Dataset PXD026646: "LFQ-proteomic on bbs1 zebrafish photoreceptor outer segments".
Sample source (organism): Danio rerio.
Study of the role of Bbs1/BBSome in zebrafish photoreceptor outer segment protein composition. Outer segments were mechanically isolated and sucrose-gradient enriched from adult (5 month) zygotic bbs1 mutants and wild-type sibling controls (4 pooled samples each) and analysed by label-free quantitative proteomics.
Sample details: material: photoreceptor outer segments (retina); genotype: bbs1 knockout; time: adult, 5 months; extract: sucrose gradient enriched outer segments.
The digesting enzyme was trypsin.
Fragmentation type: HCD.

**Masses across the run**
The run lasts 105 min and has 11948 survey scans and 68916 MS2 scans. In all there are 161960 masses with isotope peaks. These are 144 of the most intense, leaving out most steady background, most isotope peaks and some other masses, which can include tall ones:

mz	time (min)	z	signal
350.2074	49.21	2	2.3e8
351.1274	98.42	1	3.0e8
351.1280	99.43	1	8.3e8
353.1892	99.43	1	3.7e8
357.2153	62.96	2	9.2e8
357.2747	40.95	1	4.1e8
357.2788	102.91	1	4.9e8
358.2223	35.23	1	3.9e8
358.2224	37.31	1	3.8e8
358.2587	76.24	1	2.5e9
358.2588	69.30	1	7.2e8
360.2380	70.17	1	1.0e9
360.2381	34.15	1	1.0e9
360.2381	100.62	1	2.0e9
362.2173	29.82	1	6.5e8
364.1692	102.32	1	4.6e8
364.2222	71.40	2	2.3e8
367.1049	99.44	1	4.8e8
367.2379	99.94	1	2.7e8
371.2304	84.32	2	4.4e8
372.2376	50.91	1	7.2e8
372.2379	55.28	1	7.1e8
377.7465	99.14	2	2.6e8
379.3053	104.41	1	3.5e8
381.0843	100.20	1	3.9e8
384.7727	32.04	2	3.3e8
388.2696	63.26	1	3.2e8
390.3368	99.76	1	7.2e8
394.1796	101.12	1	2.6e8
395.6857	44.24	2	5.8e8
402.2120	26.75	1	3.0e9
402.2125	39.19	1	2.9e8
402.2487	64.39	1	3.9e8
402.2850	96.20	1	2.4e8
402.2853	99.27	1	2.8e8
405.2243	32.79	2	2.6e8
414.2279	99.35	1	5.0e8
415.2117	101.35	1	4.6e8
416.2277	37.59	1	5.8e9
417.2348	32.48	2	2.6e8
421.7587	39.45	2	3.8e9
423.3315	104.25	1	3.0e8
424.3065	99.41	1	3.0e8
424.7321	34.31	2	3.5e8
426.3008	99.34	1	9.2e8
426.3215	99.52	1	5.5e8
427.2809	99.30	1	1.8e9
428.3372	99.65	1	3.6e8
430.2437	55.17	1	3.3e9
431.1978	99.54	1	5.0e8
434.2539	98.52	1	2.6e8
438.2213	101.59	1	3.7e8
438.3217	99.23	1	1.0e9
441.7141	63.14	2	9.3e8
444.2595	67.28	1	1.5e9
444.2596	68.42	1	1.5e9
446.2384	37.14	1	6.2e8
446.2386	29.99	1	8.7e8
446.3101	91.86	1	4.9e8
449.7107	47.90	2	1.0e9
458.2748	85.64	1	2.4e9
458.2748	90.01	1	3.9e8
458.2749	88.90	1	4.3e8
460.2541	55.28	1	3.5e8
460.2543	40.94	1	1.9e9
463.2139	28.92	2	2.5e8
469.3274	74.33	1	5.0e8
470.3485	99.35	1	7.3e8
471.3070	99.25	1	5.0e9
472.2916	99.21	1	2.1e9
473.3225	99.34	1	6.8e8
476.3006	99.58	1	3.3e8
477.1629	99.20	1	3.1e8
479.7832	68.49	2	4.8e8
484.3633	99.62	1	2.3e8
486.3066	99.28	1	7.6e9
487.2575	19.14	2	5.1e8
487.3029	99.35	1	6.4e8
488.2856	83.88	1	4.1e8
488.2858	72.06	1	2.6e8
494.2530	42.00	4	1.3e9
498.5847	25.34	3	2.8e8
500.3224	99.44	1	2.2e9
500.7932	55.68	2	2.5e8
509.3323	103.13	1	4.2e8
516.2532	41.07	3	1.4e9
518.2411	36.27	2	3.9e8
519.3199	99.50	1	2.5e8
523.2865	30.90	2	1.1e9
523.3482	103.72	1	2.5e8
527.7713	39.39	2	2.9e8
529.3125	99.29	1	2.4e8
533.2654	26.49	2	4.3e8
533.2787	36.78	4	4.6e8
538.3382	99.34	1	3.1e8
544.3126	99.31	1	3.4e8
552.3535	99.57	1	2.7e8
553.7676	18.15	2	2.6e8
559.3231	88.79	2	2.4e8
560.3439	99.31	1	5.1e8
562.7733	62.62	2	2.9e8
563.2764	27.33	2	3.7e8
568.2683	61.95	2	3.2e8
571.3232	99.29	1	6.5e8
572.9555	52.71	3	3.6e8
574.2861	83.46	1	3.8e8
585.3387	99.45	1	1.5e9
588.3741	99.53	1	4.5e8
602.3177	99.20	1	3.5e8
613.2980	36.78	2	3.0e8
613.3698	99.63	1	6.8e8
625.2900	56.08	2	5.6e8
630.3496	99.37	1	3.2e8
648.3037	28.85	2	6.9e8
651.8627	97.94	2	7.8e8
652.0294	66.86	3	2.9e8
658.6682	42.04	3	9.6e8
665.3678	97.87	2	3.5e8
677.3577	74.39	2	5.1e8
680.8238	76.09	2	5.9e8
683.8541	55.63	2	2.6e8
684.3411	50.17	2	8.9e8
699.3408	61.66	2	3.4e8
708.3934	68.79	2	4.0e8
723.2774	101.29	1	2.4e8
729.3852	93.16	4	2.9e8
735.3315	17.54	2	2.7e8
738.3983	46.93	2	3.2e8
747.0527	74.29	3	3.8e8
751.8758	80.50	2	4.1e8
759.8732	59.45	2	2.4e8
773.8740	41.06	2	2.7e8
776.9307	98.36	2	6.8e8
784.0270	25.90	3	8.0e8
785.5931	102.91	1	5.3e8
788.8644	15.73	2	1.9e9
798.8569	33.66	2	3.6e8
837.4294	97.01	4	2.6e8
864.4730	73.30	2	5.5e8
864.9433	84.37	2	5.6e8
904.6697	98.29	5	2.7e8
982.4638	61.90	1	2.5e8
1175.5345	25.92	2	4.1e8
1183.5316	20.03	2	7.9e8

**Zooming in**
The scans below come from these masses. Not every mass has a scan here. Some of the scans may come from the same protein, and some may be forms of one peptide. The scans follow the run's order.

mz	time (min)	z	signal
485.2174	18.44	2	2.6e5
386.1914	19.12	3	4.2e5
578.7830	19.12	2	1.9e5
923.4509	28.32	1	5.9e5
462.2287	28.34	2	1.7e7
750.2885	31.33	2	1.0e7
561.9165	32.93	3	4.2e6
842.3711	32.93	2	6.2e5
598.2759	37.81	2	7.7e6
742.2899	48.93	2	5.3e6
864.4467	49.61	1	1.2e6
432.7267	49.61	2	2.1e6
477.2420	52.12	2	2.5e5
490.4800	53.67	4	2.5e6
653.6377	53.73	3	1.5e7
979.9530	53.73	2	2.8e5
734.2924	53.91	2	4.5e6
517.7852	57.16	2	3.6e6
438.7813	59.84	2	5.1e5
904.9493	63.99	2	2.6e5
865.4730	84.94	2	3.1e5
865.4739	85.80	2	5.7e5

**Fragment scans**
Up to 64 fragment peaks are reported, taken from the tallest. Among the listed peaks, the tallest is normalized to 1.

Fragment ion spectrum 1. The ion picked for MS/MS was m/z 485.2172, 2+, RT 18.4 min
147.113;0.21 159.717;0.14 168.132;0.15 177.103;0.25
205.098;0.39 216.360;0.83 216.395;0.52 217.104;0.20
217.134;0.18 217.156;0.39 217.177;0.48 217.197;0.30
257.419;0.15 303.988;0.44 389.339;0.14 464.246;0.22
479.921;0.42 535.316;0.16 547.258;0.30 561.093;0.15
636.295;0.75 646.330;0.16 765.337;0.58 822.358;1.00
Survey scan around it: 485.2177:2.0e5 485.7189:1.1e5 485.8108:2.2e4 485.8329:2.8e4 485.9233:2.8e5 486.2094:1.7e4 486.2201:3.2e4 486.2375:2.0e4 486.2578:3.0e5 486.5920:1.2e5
Fragment ions: y4+ 464.246, y6+ +GD 636.295, y7+ +E 765.337, y8+ +G 822.358, b2+ +FG 205.098, a2+ 177.103
Call: FGEGDSTTR
Confidence: 0.99
Runners-up: nothing close

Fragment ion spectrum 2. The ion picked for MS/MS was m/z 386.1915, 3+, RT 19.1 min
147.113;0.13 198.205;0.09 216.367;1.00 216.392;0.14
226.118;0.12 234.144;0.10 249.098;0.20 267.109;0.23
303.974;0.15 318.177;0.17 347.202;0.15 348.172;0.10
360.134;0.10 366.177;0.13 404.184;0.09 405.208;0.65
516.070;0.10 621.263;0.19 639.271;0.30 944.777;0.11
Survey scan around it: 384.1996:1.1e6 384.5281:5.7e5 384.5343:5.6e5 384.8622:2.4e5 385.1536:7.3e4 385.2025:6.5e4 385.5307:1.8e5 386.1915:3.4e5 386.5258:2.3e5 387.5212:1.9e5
Fragment ions: y1+ +K 147.113, y3+ +GN 318.177, y4+ +S 405.208, b2+ +EH 267.109, b3+ +V 366.177, b6+ +GTD 639.271, b2-H2O+ 249.098, b6-H2O+ 621.263
Call: EHVGTDLSGNK
Confidence: 0.99
Runners-up: nothing close

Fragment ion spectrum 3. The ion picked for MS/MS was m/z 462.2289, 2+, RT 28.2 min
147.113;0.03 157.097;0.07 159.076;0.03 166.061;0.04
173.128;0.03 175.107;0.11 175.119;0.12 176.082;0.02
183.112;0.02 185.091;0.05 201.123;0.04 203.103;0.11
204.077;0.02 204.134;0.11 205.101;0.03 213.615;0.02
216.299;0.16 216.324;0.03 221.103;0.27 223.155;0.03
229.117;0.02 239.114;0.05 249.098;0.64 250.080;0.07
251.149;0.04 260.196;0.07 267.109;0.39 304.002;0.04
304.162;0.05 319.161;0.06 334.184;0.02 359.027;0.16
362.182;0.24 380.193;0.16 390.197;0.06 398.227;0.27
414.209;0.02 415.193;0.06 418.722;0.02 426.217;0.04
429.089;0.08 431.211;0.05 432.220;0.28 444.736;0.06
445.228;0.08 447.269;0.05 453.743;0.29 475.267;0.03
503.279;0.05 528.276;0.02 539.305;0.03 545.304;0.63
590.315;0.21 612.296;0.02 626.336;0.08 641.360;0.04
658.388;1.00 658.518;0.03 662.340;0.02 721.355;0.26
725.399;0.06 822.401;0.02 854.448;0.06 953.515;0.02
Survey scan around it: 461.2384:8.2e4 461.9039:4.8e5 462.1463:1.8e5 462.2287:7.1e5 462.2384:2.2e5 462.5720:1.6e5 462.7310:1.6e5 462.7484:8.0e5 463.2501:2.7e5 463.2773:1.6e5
Fragment ions: y1+ +K 147.113, y2+ +G 204.134, y3+ +D 319.161, y4+ +A 390.197, y5+ +L 503.279, y6+ +S 590.315, y7+ +M 721.355, y8+ +T 822.401, b2+ +TT 203.103, b2-H2O+ 185.091, a2+ 175.107
Call: TTMSLADGK
Confidence: 0.90
Runners-up: nothing close
Looks chimeric with: AGSNTVEVSIHNR [z=3] - y1+ 175.119, y3+ 426.217, y4+ 539.305, y5+ 626.336, y7+ 854.448, y8+ 953.515

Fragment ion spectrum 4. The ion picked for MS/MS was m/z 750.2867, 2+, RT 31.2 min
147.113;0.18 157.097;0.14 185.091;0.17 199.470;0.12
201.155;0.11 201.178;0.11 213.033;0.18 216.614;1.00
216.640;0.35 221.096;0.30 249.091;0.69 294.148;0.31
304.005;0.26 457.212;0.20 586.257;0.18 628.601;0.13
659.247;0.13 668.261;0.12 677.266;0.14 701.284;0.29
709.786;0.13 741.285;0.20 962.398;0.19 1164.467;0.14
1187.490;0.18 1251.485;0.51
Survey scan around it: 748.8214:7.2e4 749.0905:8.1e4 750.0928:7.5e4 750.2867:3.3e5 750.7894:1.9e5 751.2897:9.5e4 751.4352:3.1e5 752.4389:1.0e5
Fragment ions: y1+ +K 147.113, y2+ +M[Oxidation] 294.148, y3+ +Y 457.212, y4+ +E 586.257, y5+ +D 701.284, y7+ +NF 962.398, y9+ +SD 1164.467, y10+ +S 1251.485, b2+ +M[Oxidation]T 249.091, y10-CH4SO+ 1187.490, y11-NH3++ 668.261, b2-CH4SO+ 185.091, a2+ 221.096, prec-H2O++ 741.285
Call: M[Oxidation]TSSDNFDEYM[Oxidation]K
Confidence: 0.99
Runners-up: nothing close

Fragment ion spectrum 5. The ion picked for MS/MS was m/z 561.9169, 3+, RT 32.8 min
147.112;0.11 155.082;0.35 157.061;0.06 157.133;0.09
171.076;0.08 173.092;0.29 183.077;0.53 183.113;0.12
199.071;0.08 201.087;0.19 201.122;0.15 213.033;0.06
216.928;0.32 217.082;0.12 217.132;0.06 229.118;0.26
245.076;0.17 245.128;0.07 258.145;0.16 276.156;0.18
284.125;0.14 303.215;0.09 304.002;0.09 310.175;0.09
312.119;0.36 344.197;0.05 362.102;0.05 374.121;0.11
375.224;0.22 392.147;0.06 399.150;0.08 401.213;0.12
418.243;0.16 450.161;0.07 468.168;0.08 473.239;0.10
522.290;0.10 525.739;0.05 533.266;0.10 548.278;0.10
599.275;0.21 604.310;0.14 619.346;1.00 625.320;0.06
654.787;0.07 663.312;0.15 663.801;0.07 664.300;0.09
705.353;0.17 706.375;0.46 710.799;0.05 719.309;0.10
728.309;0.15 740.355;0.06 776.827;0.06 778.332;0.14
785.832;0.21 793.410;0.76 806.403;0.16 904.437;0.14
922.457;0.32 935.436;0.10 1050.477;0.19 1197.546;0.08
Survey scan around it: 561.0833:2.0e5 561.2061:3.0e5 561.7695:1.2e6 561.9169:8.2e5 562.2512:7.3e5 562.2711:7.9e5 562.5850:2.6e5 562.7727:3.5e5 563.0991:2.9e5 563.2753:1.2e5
Fragment ions: y1+ +K 147.112, y2+ +R 303.215, y3+ +D 418.243, y4+ +D 533.266, y5+ +A 604.310, y6+ +T 705.353, y7+ +T 806.403, y8+ +E 935.436, y9+ +D 1050.477, y9++ 525.739, y10+ +F 1197.546, y10++ 599.275, y11++ +E 663.801, y12++ +E 728.309, y13++ +D 785.832, b2+ +LD 229.118, y3-NH3+ 401.213, y11-H2O++ 654.787, y12-H2O++ 719.309, y13-H2O++ 776.827, a2+ 201.122, internal DEE 374.121, internal EFD 392.147, y11++ M+1 664.300
Call: LDEEFDETTADDRK
Confidence: 0.99
Runners-up: nothing close
Looks chimeric with: EAESSPFVEK [z=2] - b2+ 201.087, y2+ 276.156, y3+ 375.224, y4+ 522.290, y5+ 619.346, y6+ 706.375, y7+ 793.410, y8+ 922.457

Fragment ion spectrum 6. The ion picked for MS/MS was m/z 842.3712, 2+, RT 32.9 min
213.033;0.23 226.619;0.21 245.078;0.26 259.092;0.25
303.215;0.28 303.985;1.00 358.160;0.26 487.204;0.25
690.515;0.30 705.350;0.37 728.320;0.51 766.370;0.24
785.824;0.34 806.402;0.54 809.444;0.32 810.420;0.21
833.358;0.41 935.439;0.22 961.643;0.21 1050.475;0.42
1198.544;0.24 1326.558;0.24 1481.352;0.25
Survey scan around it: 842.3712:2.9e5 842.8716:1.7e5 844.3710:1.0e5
Same neutral mass as scan 5, in a different charge state and at about the same time. The peaks in common include scan 5's y2+, y6+, y7+, y8+, y9+, y12++ and y13++.
Fragment ions: y2+ +RK 303.215, y6+ 705.350, y7+ +T 806.402, y8+ +E 935.439, y9+ +D 1050.475, y11+ +EF 1326.558, y12++ +E 728.320, y13++ +D 785.824, b3+ +LDE 358.160, b4+ +E 487.204, prec-H2O++ 833.358, internal DE 245.078, internal EE 259.092
Call: LDEEFDETTADDRK
Confidence: 0.99
Runners-up: nothing close

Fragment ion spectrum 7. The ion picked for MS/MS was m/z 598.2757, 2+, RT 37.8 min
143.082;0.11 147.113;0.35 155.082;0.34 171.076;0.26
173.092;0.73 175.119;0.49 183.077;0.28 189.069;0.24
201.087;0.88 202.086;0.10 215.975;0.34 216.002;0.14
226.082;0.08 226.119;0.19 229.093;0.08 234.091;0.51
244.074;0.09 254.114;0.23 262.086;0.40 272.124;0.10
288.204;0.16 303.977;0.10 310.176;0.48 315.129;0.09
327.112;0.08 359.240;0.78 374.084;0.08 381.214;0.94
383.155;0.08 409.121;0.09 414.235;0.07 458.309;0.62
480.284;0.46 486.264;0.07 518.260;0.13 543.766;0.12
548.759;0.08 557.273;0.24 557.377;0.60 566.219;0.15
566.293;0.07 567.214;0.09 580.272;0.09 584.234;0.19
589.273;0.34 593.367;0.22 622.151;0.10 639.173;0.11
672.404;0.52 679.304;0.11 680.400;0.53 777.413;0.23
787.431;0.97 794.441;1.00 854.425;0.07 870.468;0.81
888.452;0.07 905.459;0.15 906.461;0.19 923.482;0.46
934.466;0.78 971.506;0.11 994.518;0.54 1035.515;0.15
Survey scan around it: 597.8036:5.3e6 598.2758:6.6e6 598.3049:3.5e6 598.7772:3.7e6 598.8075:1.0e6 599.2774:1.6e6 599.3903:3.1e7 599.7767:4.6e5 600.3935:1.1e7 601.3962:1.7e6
Fragment ions: y1+ +R 175.119, y2+ +I 288.204, y3+ +A 359.240, y4+ +V 458.309, y5+ +V 557.377, y6+ +D 672.404, y7+ +D 787.431, y8+ +M[Oxidation] 934.466, y9+ +T 1035.515, y9++ 518.260, b2+ +C[Carbamidomethyl]T 262.086, b3+ +M[Oxidation] 409.121, b5+ +DD 639.173, y8-CH4SO+ 870.468, y9-CH4SO++ 486.264, b2-H2O+ 244.074, a2+ 234.091, prec-H2O++ 589.273
Call: C[Carbamidomethyl]TM[Oxidation]DDVVAIR
Confidence: 0.99
Runners-up: nothing close
Looks chimeric with: EAAENSLVAYK [z=2] - y1+ 147.113, b2+ 201.087, b3+ 272.124, y2+ 310.176, y3+ 381.214, y4+ 480.284, y5+ 593.367, y6+ 680.400, y7+ 794.441, y8+ 923.482, y9+ 994.518

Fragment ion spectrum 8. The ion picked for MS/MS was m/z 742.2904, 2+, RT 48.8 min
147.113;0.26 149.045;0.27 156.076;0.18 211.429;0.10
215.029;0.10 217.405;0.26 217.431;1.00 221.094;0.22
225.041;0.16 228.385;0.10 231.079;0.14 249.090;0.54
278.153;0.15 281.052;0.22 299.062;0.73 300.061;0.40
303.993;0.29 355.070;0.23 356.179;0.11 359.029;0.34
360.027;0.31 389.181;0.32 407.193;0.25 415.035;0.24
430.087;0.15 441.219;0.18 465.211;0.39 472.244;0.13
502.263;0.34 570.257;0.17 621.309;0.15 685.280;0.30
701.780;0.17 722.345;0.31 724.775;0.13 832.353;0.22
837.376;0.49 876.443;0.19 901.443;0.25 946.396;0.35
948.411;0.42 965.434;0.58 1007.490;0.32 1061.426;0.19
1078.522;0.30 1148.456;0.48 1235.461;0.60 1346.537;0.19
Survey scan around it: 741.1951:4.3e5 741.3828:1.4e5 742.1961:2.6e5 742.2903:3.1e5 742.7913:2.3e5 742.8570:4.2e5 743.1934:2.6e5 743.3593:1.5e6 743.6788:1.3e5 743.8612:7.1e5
Relative to scan 4, this peptide measures about 15.99 Da lighter. Recurring here: that scan's b2+ and y1+. Moved by the same mass: scan 4's y2+ to 278.153, y3+ to 441.219, y4+ to 570.257, y5+ to 685.280, y7+ to 946.396.
Fragment ions: y1+ +K 147.113, y2+ +M 278.153, y3+ +Y 441.219, y4+ +E 570.257, y5+ +D 685.280, y6+ +F 832.353, y7+ +N 946.396, y8+ +D 1061.426, y9+ +S 1148.456, b2+ +M[Oxidation]T 249.090, b2-H2O+ 231.079, a2+ 221.094
Call: M[Oxidation]TSSDNFDEYMK
Confidence: 0.99
Runners-up: nothing close

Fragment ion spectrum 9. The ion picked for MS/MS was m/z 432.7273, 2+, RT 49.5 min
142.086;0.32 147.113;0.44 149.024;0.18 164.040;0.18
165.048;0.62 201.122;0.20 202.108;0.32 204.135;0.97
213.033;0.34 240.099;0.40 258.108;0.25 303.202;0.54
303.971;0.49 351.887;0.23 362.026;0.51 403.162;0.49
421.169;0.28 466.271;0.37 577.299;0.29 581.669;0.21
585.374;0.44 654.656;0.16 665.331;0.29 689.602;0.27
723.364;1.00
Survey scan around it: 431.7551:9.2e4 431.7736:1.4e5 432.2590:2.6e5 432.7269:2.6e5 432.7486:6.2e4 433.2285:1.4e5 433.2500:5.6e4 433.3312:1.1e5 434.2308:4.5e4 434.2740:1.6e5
Fragment ions: y1+ +K 147.113, y2+ +G 204.135, y3+ +V 303.202, y4+ +Y 466.271, y6+ +EQ 723.364, b1+ +[Acetyl]-V 142.086, y5-NH3+ 577.299, internal EQY-H2O 403.162, internal EQY 421.169
Call: [Acetyl]-VEQYVGK
Confidence: 0.99
Runners-up: nothing close

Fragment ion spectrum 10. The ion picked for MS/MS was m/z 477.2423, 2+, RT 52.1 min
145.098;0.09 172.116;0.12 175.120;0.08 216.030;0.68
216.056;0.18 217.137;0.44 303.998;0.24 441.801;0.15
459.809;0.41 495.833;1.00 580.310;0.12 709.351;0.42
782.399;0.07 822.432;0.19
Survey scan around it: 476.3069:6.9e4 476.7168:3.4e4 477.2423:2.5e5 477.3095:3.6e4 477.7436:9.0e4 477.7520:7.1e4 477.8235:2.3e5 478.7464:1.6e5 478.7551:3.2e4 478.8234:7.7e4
Fragment ions: y1+ +R 175.120, y4+ +EYI 580.310, y5+ +E 709.351, y6+ +L 822.432, a2+ 217.137
Call: MLEEYIR
Confidence: 0.95
Runners-up: nothing close

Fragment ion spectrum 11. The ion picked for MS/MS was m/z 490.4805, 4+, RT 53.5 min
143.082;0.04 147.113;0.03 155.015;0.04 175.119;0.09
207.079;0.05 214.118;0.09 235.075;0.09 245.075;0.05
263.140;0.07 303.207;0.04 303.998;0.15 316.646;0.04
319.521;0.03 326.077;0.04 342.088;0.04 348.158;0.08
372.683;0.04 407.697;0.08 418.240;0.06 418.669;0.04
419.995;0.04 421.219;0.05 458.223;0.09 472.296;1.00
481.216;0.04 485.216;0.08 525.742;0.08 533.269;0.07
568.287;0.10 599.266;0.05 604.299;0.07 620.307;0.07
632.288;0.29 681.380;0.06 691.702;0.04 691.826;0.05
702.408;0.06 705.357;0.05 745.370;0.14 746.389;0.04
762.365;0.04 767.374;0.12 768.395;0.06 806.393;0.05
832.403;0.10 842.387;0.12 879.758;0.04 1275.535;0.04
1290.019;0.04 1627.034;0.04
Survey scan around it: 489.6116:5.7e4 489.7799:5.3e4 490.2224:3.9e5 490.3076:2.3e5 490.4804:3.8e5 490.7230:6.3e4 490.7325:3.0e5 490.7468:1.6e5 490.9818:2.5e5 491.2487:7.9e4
Compared with scan 5, the neutral mass is about 275.16 Da heavier. Recurring here: scan 5's y1+, y3+, y4+, y5+, y6+, y7+, y9++ and y10++.
Fragment ions: y1+ +K 147.113, y3+ +DR 418.240, y4+ +D 533.269, y5+ +A 604.299, y6+ +T 705.357, y7+ +T 806.393, y9++ +DE 525.742, y10++ +F 599.266, y14++ 842.387, b6+ 762.365, b6-H2O++ 372.683
Call: FKLDEEFDETTADDRK
Confidence: 0.99
Runners-up: nothing close

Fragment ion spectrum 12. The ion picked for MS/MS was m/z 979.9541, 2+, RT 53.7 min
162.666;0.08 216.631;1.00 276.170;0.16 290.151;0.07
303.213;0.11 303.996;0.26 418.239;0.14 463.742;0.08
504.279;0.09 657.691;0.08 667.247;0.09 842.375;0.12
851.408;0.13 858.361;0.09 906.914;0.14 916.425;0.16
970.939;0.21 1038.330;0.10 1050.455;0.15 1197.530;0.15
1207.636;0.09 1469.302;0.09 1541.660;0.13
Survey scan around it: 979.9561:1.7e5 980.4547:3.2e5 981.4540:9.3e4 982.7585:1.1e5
Relative to scan 5, the neutral mass is about 275.16 Da heavier. Shared peaks include that scan's y2+, y3+, y9+ and y10+. Moved by the same mass: scan 5's b2+ to 504.279 (b4+ here).
Fragment ions: y2+ +RK 303.213, y3+ +D 418.239, y9+ 1050.455, y10+ +F 1197.530, y14++ 842.375, b2+ +FK 276.170, b4+ +LD 504.279, b13+ 1541.660, prec-H2O++ 970.939
Call: FKLDEEFDETTADDRK
Confidence: 0.90
Runners-up: nothing close

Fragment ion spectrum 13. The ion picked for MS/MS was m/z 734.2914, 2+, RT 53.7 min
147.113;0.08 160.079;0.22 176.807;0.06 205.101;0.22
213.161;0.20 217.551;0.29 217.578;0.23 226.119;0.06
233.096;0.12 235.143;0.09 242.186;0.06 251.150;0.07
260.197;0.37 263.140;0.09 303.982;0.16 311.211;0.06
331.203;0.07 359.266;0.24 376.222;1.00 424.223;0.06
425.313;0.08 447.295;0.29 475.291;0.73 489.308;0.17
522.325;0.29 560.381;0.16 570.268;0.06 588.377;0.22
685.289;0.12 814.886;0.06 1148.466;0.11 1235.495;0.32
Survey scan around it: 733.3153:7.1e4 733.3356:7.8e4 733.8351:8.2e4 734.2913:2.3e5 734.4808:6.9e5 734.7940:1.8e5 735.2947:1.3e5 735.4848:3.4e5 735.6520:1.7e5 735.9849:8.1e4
Relative to scan 8, this peptide measures about 16.00 Da lighter. The peaks in common include that scan's y1+, y4+, y5+ and y9+. Shifted by that mass: that scan's b2+ to 233.096.
Fragment ions: y1+ +K 147.113, y4+ +EYM 570.268, y5+ +D 685.289, y9+ 1148.466, y10+ +S 1235.495, b2+ +MT 233.096, a2+ 205.101
Call: MTSSDNFDEYMK
Confidence: 0.90
Runners-up: nothing close

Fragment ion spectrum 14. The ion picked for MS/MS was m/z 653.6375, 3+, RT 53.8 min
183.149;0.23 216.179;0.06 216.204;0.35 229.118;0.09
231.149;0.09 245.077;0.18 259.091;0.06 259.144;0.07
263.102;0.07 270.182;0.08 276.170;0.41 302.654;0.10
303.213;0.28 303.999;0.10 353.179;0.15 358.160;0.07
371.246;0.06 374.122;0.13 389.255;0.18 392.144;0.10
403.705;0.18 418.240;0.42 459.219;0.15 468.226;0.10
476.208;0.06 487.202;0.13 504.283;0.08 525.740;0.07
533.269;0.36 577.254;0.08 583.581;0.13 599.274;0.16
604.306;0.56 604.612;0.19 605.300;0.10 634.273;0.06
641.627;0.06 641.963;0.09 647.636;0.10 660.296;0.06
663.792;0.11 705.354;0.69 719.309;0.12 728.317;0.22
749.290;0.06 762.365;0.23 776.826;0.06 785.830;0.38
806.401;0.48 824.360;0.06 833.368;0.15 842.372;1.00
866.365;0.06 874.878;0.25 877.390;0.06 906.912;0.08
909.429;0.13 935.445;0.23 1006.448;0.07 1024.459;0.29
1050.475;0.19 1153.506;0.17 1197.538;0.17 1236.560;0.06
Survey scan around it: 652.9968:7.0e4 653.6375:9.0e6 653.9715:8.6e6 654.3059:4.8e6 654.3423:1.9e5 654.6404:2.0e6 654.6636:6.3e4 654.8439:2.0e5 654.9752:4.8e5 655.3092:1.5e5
Same neutral mass as scan 11, in a different charge state and at about the same time. The peaks in common include that scan's y3+, y4+, y5+, y6+, y7+, y9++, y10++ and y14++.
Fragment ions: y2+ +RK 303.213, y3+ +D 418.240, y4+ +D 533.269, y5+ +A 604.306, y5++ 302.654, y6+ +T 705.354, y6++ 353.179, y7+ +T 806.401, y7++ 403.705, y8+ +E 935.445, y8++ 468.226, y9+ +D 1050.475, y9++ 525.740, y10+ +F 1197.538, y10++ 599.274, y11++ +E 663.792, y12++ +E 728.317, y13++ +D 785.830, y14++ +L 842.372, y15+++ +K 604.612, b2+ +FK 276.170, b3+ +L 389.255, b4+ +D 504.283, b6+ +EE 762.365, b7+ +F 909.429, b8+ +D 1024.459, b9+ +E 1153.506, b9++ 577.254, y8-H2O++ 459.219, y12-H2O++ 719.309, y13-H2O++ 776.826, y14-H2O++ 833.368, b2-NH3+ 259.144, b3-H2O+ 371.246, b8-H2O+ 1006.448, prec-H2O+++ 647.636, internal LD 229.118, internal DE 245.077, internal EE 259.091, internal FD 263.102, internal LDE 358.160, internal DEE 374.122, internal EFD 392.144, internal LDEE 487.202
Call: FKLDEEFDETTADDRK
Confidence: 0.99
Runners-up: nothing close

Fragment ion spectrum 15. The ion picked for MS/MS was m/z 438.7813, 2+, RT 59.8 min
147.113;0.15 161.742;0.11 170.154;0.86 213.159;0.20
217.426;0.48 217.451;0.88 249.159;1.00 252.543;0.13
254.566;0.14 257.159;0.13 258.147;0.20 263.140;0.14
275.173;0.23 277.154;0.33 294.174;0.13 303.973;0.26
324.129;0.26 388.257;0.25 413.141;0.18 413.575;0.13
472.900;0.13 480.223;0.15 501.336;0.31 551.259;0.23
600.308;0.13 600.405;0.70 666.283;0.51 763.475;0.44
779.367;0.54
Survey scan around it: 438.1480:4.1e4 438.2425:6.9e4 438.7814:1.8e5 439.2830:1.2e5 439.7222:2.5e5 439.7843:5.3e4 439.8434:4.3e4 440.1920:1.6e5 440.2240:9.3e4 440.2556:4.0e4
Fragment ions: y1+ +K 147.113, y2+ +Q 275.173, y3+ +L 388.257, y4+ +L 501.336, y5+ +V 600.405, y6+ +Y 763.475, b2+ +IY 277.154, y2-H2O+ 257.159, y2-NH3+ 258.147, a2+ 249.159
Call: IYVLLQK
Confidence: 0.99
Runners-up: nothing close

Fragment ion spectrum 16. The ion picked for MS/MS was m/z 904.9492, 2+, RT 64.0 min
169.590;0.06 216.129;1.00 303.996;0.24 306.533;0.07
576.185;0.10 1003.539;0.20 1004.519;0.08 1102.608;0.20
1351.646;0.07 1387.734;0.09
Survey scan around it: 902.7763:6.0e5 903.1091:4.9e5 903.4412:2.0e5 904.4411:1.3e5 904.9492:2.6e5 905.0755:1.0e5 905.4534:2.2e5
Fragment ions: y9+ 1003.539, y10+ +V 1102.608, y13+ +DGL 1387.734, b5-H2O+ 576.185
Call: EYEDGLVAESVQTQIK
Confidence: 0.60
Runners-up: nothing close

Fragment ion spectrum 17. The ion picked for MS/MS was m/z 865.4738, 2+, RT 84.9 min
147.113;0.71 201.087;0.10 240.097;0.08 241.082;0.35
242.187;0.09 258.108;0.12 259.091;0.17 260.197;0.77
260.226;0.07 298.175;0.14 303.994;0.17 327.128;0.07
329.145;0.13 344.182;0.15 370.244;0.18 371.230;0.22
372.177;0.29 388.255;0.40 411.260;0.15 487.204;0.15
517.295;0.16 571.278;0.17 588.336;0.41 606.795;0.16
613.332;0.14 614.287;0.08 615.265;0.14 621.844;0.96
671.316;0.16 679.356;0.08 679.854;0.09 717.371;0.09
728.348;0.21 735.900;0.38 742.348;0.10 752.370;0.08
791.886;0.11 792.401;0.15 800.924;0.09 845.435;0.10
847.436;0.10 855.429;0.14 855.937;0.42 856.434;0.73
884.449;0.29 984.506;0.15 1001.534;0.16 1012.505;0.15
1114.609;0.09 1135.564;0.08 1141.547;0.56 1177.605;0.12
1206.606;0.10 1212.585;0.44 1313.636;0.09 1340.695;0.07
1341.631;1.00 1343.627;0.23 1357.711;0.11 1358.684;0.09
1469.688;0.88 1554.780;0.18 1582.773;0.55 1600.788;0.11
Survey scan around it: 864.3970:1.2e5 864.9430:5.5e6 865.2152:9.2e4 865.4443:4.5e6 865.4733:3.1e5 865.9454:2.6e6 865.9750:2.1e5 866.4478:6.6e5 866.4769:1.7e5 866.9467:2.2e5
Fragment ions: y1+ +K 147.113, y10+ 1135.564, y11+ +A 1206.606, b3+ +PSL 298.175, b4+ +L 411.260
Call: PSLLIAVDEQGVITM[Oxidation]K
Confidence: 0.35
Runners-up: nothing close

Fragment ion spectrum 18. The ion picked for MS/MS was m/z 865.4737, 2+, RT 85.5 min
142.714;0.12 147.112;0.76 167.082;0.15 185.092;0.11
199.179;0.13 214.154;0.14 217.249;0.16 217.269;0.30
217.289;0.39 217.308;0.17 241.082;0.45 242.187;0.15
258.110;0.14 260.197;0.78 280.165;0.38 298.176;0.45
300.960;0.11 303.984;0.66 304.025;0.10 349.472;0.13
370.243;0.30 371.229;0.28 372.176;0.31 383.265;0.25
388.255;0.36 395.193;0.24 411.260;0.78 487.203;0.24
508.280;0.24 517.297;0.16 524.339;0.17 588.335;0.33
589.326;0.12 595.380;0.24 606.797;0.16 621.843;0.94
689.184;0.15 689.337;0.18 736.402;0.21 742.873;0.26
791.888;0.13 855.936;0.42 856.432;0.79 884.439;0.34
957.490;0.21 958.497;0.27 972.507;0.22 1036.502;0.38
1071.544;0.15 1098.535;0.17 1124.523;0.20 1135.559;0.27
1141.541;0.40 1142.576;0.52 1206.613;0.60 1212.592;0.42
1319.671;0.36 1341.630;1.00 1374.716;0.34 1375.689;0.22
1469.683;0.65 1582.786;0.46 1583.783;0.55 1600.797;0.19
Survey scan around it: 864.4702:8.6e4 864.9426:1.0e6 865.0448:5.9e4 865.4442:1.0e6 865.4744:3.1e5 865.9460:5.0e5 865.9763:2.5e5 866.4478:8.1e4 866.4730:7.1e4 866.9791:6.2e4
Fragment ions: y1+ +K 147.112, y3+ +TM[Oxidation] 395.193, y4+ +I 508.280, y9+ 1036.502, y10+ +V 1135.559, y11+ +A 1206.613, y12+ +I 1319.671, b2+ +PS 185.092, b3+ +L 298.176, b4+ +L 411.260, b5+ +I 524.339, b6+ +A 595.380, b2-H2O+ 167.082, b3-H2O+ 280.165, a4+ 383.265, internal GVIT 371.229
Call: PSLLIAVDEQGVITM[Oxidation]K
Confidence: 0.99
Runners-up: nothing close

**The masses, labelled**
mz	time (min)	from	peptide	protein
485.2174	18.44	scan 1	FGEGDSTTR	MAM domain-containing glycosylphosphatidylinositol anchor protein 2-like isoform X1 (A0AC58I6T6)
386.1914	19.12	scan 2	EHVGTDLSGNK	ndufaf2
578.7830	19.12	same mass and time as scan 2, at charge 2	EHVGTDLSGNK	ndufaf2
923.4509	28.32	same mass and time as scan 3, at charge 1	TTMSLADGK	fabp4b
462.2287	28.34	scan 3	TTMSLADGK	fabp4b
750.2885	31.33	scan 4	M[Oxidation]TSSDNFDEYM[Oxidation]K	fabp4b
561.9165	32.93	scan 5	LDEEFDETTADDRK	fabp4b
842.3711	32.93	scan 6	LDEEFDETTADDRK	fabp4b
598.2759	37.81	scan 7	C[Carbamidomethyl]TM[Oxidation]DDVVAIR	fabp4b
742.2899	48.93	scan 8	M[Oxidation]TSSDNFDEYMK	fabp4b
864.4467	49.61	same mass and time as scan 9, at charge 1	[Acetyl]-VEQYVGK	fabp4b
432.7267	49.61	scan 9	[Acetyl]-VEQYVGK	fabp4b
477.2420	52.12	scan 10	MLEEYIR	dpp3
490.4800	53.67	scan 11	FKLDEEFDETTADDRK	fabp4b
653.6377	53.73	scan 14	FKLDEEFDETTADDRK	fabp4b
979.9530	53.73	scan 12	FKLDEEFDETTADDRK	fabp4b
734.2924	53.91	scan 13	MTSSDNFDEYMK	fabp4b
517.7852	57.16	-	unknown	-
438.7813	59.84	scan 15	IYVLLQK	dpp3
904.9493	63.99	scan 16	EYEDGLVAESVQTQIK (uncertain)	ndufaf2, if the peptide is right
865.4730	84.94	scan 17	PSLLIAVDEQGVITM[Oxidation]K (only a guess)	fabp4b, if the peptide is right
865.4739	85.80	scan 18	PSLLIAVDEQGVITM[Oxidation]K	fabp4b

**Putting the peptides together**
- Scans 3, 4, 5, 6, 7, 8, 9, 11, 12, 13, 14 and 18: 7 peptides of Adipocyte fatty acid-binding protein (fabp4b, Q503X5). These scans cover residues 2-8, 11-22, 39-54, 66-81, 84-92 and 119-128 of its 134 residues. Scan 17 may belong here too.
- Scans 10 and 15: 2 peptides of Dipeptidyl peptidase 3 (dpp3, Q6DI20). These scans cover residues 59-65 and 277-283 of its 727 residues.